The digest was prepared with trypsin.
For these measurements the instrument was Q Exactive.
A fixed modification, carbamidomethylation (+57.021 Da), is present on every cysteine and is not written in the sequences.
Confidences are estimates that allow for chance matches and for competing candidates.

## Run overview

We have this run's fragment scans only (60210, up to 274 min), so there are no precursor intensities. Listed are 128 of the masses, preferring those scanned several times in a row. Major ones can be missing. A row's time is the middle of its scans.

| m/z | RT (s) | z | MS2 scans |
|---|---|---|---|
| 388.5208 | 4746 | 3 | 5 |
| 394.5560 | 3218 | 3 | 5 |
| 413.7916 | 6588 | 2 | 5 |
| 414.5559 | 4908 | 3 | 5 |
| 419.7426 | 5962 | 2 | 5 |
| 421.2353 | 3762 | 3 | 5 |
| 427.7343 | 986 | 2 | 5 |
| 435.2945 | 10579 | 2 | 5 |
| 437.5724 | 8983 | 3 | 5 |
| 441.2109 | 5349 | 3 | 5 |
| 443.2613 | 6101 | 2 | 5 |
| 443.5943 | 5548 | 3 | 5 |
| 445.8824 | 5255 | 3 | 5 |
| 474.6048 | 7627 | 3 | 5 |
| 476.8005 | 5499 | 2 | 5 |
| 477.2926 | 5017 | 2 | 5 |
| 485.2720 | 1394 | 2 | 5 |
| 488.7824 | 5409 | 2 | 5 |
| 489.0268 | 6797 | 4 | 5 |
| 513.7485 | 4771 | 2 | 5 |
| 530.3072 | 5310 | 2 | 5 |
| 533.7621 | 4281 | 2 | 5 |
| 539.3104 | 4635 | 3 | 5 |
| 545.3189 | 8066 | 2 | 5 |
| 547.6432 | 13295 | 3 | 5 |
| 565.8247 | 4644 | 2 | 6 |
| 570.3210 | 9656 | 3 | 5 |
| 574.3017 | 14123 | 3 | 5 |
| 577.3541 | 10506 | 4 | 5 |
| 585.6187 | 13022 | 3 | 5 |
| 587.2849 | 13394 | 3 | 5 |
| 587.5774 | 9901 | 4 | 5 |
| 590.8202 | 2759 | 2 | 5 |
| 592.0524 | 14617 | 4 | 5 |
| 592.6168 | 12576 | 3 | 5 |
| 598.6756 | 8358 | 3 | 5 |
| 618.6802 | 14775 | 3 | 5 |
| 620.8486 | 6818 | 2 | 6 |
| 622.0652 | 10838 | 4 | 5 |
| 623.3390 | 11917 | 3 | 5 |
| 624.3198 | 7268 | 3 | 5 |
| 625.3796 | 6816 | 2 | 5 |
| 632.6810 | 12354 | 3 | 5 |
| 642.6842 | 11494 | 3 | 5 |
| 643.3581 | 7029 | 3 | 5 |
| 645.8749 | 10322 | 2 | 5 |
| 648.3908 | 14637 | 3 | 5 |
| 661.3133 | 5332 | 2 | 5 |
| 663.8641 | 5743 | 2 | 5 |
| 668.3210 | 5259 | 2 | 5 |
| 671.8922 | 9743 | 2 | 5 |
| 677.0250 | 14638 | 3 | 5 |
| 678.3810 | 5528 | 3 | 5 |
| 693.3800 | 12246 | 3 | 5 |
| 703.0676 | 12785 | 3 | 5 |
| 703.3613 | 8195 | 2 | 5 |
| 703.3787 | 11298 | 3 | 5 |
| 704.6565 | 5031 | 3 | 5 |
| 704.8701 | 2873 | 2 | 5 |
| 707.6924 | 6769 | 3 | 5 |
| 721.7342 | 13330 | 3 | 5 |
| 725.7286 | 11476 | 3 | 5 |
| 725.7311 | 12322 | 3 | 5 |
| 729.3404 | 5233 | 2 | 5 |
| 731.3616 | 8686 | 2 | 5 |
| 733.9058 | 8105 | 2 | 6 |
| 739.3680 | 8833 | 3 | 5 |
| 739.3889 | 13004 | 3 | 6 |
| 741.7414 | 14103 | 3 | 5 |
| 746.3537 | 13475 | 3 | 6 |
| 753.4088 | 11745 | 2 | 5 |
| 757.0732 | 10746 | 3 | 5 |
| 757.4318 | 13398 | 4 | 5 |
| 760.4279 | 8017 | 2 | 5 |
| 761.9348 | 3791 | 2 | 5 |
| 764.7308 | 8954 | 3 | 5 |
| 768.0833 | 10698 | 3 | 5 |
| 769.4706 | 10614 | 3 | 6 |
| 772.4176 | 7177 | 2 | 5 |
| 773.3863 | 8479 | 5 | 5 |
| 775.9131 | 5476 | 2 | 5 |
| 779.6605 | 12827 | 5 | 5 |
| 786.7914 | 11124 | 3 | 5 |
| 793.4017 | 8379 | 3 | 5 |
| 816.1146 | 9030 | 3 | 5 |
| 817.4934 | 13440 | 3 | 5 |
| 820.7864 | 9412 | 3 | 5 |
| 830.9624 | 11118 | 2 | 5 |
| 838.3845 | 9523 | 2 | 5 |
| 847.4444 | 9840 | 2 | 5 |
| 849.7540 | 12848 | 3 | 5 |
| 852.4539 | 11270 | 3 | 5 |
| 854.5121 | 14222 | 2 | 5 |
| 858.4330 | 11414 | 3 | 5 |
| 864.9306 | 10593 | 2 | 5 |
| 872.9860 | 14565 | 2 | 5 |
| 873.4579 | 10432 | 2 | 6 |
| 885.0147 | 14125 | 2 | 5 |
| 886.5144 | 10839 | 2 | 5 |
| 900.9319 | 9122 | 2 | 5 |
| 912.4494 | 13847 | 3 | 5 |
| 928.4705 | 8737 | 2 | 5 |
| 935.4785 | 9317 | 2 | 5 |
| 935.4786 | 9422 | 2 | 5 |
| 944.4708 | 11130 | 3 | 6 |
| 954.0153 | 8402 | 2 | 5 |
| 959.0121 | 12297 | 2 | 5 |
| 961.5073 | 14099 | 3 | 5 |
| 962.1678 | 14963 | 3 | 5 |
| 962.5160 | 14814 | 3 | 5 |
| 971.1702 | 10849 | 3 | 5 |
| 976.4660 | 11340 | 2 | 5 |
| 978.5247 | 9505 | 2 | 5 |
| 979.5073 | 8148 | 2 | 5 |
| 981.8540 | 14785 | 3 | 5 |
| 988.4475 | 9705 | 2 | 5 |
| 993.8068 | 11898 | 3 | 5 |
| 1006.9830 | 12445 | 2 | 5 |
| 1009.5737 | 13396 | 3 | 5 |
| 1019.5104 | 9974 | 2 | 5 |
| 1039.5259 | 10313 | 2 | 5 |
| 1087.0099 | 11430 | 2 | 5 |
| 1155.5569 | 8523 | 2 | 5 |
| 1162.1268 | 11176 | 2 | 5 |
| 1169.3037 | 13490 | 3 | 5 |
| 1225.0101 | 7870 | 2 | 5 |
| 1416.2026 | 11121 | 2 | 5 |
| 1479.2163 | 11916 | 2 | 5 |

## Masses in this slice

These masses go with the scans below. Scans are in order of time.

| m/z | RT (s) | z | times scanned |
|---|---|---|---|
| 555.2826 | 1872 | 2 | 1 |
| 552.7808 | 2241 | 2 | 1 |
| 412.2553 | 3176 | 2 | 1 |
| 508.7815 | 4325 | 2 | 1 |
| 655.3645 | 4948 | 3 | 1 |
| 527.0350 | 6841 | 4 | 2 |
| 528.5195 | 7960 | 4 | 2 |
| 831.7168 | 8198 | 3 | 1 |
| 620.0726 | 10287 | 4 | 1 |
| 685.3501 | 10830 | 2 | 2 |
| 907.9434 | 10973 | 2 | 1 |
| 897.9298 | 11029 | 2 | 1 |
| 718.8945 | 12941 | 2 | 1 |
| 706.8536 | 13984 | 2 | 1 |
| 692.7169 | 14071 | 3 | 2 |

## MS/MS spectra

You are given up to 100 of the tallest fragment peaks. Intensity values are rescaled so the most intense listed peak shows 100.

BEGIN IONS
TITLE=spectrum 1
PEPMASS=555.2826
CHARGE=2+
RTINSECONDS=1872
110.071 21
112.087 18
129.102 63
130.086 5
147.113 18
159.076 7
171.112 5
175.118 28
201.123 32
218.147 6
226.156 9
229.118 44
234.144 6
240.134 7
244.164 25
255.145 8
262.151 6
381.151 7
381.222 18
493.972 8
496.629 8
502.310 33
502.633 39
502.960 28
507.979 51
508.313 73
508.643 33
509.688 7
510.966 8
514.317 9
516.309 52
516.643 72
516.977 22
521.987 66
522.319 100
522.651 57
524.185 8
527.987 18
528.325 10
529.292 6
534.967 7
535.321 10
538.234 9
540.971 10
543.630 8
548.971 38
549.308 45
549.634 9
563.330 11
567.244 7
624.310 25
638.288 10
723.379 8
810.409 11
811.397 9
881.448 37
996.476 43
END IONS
Candidates, best first: {"IDASVNEHPK": 0.99}
Assigned peaks: y1-H2O = 129.102; b2 = 229.118; y9 = 996.476; y8 = 881.448; a2 = 201.123; y5 = 624.310; y2 = 244.164; imm(H) = 110.071; y3 = 381.222; y1 = 147.113; y7 = 810.409; y2-H2O = 226.156; y6 = 723.379; int(NEH) = 381.151; y1-NH3 = 130.086

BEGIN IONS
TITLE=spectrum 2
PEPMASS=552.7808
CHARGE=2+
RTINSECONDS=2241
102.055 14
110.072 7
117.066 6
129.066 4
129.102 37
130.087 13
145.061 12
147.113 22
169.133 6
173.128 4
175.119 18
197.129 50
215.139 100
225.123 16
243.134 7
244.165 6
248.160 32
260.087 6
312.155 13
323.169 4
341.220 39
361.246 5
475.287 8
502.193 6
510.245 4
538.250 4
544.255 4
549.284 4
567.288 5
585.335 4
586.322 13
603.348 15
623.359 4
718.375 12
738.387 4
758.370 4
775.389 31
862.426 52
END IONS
Candidates, best first: {"ELSGDQNLTK": 0.99}
Assigned peaks: a2 = 215.139; y8 = 862.426; y1-H2O = 129.102; y2 = 248.160; y7 = 775.389; y1 = 147.113; b2-H2O = 225.123; y5 = 603.348; a1 = 102.055; y1-NH3 = 130.087; b3-H2O = 312.155; y5-NH3 = 586.322; y6 = 718.375; int(SG) = 145.061; y4 = 475.287; b2 = 243.134; int(SG-CO) = 117.066; int(SGD) = 260.087; y3 = 361.246; y5-H2O = 585.335; y7-NH3 = 758.370

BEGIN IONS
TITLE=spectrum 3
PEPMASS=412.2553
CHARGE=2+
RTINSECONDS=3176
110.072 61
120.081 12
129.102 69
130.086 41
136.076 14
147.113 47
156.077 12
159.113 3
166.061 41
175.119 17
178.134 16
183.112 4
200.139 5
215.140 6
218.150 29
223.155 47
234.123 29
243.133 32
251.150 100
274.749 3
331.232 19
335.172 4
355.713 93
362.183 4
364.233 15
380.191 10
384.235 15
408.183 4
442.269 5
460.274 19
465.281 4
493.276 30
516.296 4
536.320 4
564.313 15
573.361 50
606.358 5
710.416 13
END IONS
Candidates, best first: {"LHIELAK": 0.99}
Assigned peaks: b2 = 251.150; y6^2 = 355.713; y1-H2O = 129.102; imm(H) = 110.072; y5 = 573.361; y1 = 147.113; a2 = 223.155; y1-NH3 = 130.086; int(IE) = 243.133; b4 = 493.276; y2 = 218.150; y4 = 460.274; y3 = 331.232; b3 = 364.233; y6 = 710.416; int(HIE) = 380.191; int(IE-CO) = 215.140; b5 = 606.358; y4-H2O = 442.269; y2-H2O = 200.139; int(HIE-H2O) = 362.183; a4 = 465.281

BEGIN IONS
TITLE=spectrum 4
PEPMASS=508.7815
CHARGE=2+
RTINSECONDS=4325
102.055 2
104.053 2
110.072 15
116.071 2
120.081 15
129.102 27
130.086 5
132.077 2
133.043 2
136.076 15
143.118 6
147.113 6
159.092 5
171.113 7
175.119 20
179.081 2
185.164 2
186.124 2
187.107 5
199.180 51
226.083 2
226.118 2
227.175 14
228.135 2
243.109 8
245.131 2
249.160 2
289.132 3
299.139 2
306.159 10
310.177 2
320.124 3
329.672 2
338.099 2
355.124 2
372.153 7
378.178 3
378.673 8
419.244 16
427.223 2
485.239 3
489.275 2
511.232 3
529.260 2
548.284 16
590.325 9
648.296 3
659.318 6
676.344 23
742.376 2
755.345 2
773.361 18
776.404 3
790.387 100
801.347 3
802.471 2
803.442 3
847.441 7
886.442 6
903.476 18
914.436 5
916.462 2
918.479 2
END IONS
Candidates, best first: {"LLNQEIMR": 0.99}
Assigned peaks: y6 = 790.387; a2 = 199.180; y5 = 676.344; y1 = 175.119; y7 = 903.476; y6-NH3 = 773.361; y4 = 548.284; y3 = 419.244; b2 = 227.175; y2 = 306.159; int(NQ) = 243.109; int(NQE) = 372.153; y5-NH3 = 659.318; y7-NH3 = 886.442; int(LNQE) = 485.239; y2-NH3 = 289.132; y5-H2O^2 = 329.672; imm(M) = 104.053; imm(E) = 102.055; int(LN) = 228.135; int(IM) = 245.131

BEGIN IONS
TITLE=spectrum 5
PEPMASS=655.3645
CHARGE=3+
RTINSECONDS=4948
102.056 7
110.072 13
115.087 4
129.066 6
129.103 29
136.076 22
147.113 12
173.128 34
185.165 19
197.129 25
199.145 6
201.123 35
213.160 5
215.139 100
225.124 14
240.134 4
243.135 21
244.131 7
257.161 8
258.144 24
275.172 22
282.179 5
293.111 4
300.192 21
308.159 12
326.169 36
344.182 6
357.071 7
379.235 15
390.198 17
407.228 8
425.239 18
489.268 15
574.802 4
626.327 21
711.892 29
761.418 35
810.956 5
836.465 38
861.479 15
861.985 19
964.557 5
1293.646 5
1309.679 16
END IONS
Candidates, best first: {"EITVVISNGSKPIHVDQK": 0.99}
Assigned peaks: a2 = 215.139; y7 = 836.465; b3-H2O = 326.169; y14^2 = 761.418; int(TV) = 201.123; int(TV-CO) = 173.128; y13^2 = 711.892; y1-H2O = 129.103; y2-NH3 = 258.144; y2 = 275.172; b2 = 243.135; int(TVV) = 300.192; y5 = 626.327; int(VI-CO) = 185.165; y16^2 isotope = 861.985; b4-H2O = 425.239; y3 = 390.198; y12 = 1309.679; y4 = 489.268; y16^2 = 861.479; b2-H2O = 225.124; imm(H) = 110.072; y1 = 147.113; y2-H2O = 257.161; a1 = 102.056; b3 = 344.182; int(VV) = 199.145; y15^2 = 810.956; int(VI) = 213.160; y8 = 964.557; int(TVV-H2O) = 282.179

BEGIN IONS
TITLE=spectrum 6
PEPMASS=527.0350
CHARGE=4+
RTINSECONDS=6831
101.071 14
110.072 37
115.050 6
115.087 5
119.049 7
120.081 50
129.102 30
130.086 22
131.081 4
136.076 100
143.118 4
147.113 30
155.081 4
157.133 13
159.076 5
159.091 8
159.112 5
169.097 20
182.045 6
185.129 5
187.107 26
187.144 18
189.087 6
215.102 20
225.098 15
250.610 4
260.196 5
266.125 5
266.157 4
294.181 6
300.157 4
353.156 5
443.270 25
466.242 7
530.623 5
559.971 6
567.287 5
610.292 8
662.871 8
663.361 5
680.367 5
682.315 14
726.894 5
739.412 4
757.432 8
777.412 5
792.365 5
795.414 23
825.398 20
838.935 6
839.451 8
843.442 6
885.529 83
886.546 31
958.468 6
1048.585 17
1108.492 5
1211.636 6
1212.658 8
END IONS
Candidates, best first: {"VDTLSHQLYYPQRPLFK": 0.99}
Assigned peaks: imm(Y) = 136.076; y7 = 885.529; imm(F) = 120.081; imm(H) = 110.072; y1 = 147.113; y1-H2O = 129.102; a2 = 187.107; y7^2 = 443.270; y1-NH3 = 130.086; b2 = 215.102; y8 = 1048.585; int(SH) = 225.098; imm(Q) = 101.071; y10^2 = 662.871; int(LSHQ) = 466.242; y2 = 294.181; y13^2 = 838.935; y9 = 1211.636; int(SHQ) = 353.156; int(HQ) = 266.125; y12^3 = 530.623; y11^2 = 726.894

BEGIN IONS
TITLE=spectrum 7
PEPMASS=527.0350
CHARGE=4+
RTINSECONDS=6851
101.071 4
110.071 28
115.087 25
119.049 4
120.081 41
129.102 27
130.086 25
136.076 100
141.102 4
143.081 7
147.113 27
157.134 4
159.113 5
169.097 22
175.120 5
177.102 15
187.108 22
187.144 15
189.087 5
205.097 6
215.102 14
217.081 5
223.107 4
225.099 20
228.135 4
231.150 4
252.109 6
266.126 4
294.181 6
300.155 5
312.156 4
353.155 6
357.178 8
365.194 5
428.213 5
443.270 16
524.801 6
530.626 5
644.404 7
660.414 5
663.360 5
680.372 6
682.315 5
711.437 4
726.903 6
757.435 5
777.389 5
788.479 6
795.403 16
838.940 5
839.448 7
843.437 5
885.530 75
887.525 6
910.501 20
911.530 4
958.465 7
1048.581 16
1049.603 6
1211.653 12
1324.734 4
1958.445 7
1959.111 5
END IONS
The same precursor as scan 6 and at about the same time. Recurring here: scan 6's y2, y7, y7^2, y8, y9, y11^2, y12^3 and y13^2.
Candidates, best first: {"VDTLSHQLYYPQRPLFK": 0.99}
Assigned peaks: imm(Y) = 136.076; y7 = 885.530; imm(F) = 120.081; imm(H) = 110.071; y1 = 147.113; y1-H2O = 129.102; y1-NH3 = 130.086; a2 = 187.108; int(SH) = 225.099; y7^2 = 443.270; y8 = 1048.581; b2 = 215.102; y9 = 1211.653; y13^2 isotope = 839.448; int(SHQ) = 353.155; y11^2 = 726.903; y6 = 788.479; y2 = 294.181; y8^2 = 524.801; int(DT-CO) = 189.087; y5 = 660.414; y13^2 = 838.940; y12^3 = 530.626; int(DT) = 217.081; int(HQ) = 266.126; y10 = 1324.734; imm(Q) = 101.071

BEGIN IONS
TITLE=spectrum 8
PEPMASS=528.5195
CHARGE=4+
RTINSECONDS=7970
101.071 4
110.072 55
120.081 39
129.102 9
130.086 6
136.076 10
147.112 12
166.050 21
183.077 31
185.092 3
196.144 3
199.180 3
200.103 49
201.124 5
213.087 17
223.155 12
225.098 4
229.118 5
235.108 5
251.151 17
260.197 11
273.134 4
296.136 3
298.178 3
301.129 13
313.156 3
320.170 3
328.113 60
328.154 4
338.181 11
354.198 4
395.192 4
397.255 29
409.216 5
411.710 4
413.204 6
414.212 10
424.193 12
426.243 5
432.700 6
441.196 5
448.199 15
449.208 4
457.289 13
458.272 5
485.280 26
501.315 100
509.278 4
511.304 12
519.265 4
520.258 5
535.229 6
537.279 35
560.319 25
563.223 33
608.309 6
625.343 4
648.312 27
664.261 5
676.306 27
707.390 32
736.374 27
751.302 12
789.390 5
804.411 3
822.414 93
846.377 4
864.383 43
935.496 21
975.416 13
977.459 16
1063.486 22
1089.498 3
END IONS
Candidates, best first: {"AQISHAQPDDLIDFYHLK": 0.99}
Assigned peaks: y6 = 822.414; int(PDD) = 328.113; imm(H) = 110.072; b2 = 200.103; imm(F) = 120.081; b5 = 537.279; int(DFYH) = 563.223; y5 = 707.390; b2-NH3 = 183.077; y3 = 397.255; b7 = 736.374; y4 = 560.319; b10 = 1063.486; y7 = 935.496; int(HL) = 251.151; int(PD) = 213.087; int(FYH) = 448.199; int(YH) = 301.129; int(SHAQ) = 424.193; int(HL-CO) = 223.155; y1 = 147.112; y2 = 260.197; int(ISH) = 338.181; int(YHL) = 414.212; imm(Y) = 136.076; y1-H2O = 129.102; b6 = 608.309; y1-NH3 = 130.086; int(PDDL) = 441.196; int(IS) = 201.124; int(ISHA) = 409.216; int(DL) = 229.118; imm(Q) = 101.071; y5^2 = 354.198; int(YH-CO) = 273.134; b5-H2O = 519.265; y6^2 = 411.710; int(SH) = 225.098; y6-H2O = 804.411; int(SHA) = 296.136; int(ISH-H2O) = 320.170; int(PD-CO) = 185.092

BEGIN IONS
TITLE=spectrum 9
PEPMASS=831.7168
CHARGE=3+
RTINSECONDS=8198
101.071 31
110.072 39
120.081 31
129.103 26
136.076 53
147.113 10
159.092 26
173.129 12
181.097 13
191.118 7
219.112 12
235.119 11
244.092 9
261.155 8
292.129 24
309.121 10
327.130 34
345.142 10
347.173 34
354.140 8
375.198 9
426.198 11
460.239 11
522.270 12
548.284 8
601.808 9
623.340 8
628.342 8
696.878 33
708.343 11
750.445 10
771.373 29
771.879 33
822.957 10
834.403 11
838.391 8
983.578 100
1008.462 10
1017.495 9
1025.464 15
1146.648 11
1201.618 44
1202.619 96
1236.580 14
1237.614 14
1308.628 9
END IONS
Candidates, best first: {"GDATVTYEDPHAASAAVEWFNNK": 0.90}
Assigned peaks: imm(Y) = 136.076; imm(H) = 110.072; b4-H2O = 327.130; y14^2 isotope = 771.879; imm(F) = 120.081; y14^2 = 771.373; imm(W) = 159.092; y1-H2O = 129.103; y18^2 = 1025.464; y11 = 1236.580; y4 = 522.270; b5-H2O = 426.198; y5 = 708.343; b4 = 345.142; y1 = 147.113; y3 = 375.198; b3 = 244.092; y2 = 261.155

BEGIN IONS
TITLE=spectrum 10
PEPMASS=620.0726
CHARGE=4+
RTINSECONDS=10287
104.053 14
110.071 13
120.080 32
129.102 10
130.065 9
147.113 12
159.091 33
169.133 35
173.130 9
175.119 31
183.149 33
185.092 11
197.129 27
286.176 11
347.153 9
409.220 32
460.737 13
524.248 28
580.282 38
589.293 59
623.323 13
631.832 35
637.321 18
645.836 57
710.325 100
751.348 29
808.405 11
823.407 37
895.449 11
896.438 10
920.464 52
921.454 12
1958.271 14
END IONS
Candidates, best first: {"QSFHILHEQGIPVAPLWDSFR": 0.90}
Assigned peaks: y5 = 710.325; b10^2 = 589.293; b11^2 = 645.836; y7 = 920.464; b10-H2O^2 = 580.282; y6 = 823.407; int(PV-CO) = 169.133; imm(W) = 159.091; y3 = 409.220; imm(F) = 120.080; y1 = 175.119; y4 = 524.248; int(PV) = 197.129; b11-NH3^2 = 637.321; imm(H) = 110.071; y7^2 = 460.737; y5-NH3^2 = 347.153

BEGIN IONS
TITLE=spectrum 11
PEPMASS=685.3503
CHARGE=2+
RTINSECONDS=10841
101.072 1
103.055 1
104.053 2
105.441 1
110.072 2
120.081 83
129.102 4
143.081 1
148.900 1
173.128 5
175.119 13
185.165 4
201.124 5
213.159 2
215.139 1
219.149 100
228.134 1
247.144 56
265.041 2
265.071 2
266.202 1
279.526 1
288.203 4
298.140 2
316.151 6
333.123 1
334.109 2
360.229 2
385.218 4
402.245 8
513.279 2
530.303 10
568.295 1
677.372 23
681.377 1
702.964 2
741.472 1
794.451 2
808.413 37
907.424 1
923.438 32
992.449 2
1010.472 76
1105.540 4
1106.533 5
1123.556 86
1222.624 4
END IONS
Candidates, best first: {"FVLSDMFQNLR": 0.99}
Assigned peaks: a2 = 219.149; y9 = 1123.556; imm(F) = 120.081; y8 = 1010.472; b2 = 247.144; y6 = 808.413; y7 = 923.438; y5 = 677.372; y1 = 175.119; y4 = 530.303; y3 = 402.245; int(LSD) = 316.151; int(LS) = 201.124; int(LS-CO) = 173.128; y9-NH3 = 1106.533; y9-H2O = 1105.540; int(VL-CO) = 185.165; y3-NH3 = 385.218; y2 = 288.203; y10 = 1222.624; imm(M) = 104.053; int(VL) = 213.159; int(LSD-H2O) = 298.140; b3 = 360.229; int(SDM) = 334.109; y4-NH3 = 513.279; imm(Q) = 101.072; int(NL) = 228.134

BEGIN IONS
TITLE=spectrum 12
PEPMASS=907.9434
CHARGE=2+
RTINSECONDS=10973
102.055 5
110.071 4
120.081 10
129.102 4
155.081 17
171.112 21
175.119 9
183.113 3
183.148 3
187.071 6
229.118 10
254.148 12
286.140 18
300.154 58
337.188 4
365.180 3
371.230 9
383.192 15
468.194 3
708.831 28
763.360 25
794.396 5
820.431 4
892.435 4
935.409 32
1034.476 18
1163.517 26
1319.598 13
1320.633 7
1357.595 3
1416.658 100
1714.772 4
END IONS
Candidates, best first: {"IGEVPGVEVGDMFYFR": 0.99}
Assigned peaks: y12 = 1416.658; b3 = 300.154; y7 = 935.409; y12^2 = 708.831; y9 = 1163.517; y5 = 763.360; b2 = 171.112; y8 = 1034.476; int(GEV) = 286.140; int(PG) = 155.081; int(GEVP) = 383.192; y11 = 1319.598; int(VPG) = 254.148; int(EV) = 229.118; imm(F) = 120.081; y1 = 175.119; int(GE) = 187.071; imm(E) = 102.055

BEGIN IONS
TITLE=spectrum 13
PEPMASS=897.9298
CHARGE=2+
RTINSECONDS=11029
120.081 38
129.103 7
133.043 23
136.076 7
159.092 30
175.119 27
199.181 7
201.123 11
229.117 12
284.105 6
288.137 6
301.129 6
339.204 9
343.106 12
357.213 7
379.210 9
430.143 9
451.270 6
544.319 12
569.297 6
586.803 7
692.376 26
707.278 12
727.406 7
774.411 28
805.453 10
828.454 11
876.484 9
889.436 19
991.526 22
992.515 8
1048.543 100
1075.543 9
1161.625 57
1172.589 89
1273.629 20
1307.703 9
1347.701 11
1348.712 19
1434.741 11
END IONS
Candidates, best first: {"EACSWLGYTYLYIR": 0.99}
Assigned peaks: y8 = 1048.543; y9 = 1161.625; imm(W) = 159.092; y1 = 175.119; imm(C(cam)) = 133.043; y7 = 991.526; b3-H2O = 343.106; y10 = 1347.701; y11 = 1434.741; y6 = 828.454; b4-H2O = 430.143; y5 = 727.406; imm(Y) = 136.076; y3 = 451.270

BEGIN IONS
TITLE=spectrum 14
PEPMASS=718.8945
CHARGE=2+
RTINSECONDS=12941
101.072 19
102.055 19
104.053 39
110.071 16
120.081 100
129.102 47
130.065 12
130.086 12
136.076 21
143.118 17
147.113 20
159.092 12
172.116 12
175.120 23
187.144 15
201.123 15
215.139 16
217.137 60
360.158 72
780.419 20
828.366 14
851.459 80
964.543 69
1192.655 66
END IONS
Candidates, best first: {"MLDILAEYLSLR": 0.99}
Assigned peaks: y7 = 851.459; b3 = 360.158; y8 = 964.543; y10 = 1192.655; a2 = 217.137; imm(M) = 104.053; y1 = 175.120; imm(Y) = 136.076; y6 = 780.419; imm(E) = 102.055; int(LS) = 201.123

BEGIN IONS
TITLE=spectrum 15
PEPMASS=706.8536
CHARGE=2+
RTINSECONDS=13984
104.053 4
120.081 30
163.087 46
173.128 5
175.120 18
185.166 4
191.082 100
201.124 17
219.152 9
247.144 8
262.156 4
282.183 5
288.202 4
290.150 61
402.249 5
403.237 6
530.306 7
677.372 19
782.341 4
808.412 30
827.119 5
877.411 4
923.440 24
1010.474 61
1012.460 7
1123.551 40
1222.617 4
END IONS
Compared with scan 11, the neutral mass is about 43.01 Da heavier. Shared peaks include that scan's y3, y4, y5, y6, y7, y8, y9 and y10. Shifted by that mass: scan 11's b2 to 290.150, b3 to 403.237.
Candidates, best first: {"[+43.0058]-FVLSDMFQNLR": 0.85}
Assigned peaks: b1 = 191.082; b2 = 290.150; y8 = 1010.474; a1 = 163.087; y9 = 1123.551; y6 = 808.412; imm(F) = 120.081; y7 = 923.440; y5 = 677.372; y1 = 175.120; int(LS) = 201.124; y4 = 530.306; b3 = 403.237; int(LS-CO) = 173.128; y3 = 402.249; imm(M) = 104.053; y10 = 1222.617; a2 = 262.156; y2 = 288.202

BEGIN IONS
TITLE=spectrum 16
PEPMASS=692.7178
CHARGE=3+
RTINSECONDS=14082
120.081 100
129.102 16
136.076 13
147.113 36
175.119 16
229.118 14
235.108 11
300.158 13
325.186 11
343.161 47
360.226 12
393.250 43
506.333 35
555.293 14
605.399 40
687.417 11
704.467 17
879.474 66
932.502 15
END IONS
Candidates, best first: {"LNDLLDALDFNQVVIFVK": 0.90}
Assigned peaks: imm(F) = 120.081; b3 = 343.161; y3 = 393.250; y5 = 605.399; y1 = 147.113; y4 = 506.333; y6 = 704.467; y1-H2O = 129.102; int(DL) = 229.118; int(LDA) = 300.158; int(VIF) = 360.226

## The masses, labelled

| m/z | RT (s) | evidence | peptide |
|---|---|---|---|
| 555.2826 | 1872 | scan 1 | IDASVNEHPK |
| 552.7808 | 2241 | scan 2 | ELSGDQNLTK |
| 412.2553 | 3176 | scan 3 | LHIELAK |
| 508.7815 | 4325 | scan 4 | LLNQEIMR |
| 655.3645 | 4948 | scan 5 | EITVVISNGSKPIHVDQK |
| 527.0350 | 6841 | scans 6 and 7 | VDTLSHQLYYPQRPLFK |
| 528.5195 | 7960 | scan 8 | AQISHAQPDDLIDFYHLK |
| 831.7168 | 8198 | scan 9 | GDATVTYEDPHAASAAVEWFNNK |
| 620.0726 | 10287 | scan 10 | QSFHILHEQGIPVAPLWDSFR |
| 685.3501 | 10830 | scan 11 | FVLSDMFQNLR |
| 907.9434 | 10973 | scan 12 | IGEVPGVEVGDMFYFR |
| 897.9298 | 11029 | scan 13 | EACSWLGYTYLYIR |
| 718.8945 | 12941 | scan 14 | MLDILAEYLSLR |
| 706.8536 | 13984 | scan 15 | [+43.0058]-FVLSDMFQNLR |
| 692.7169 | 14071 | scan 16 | LNDLLDALDFNQVVIFVK |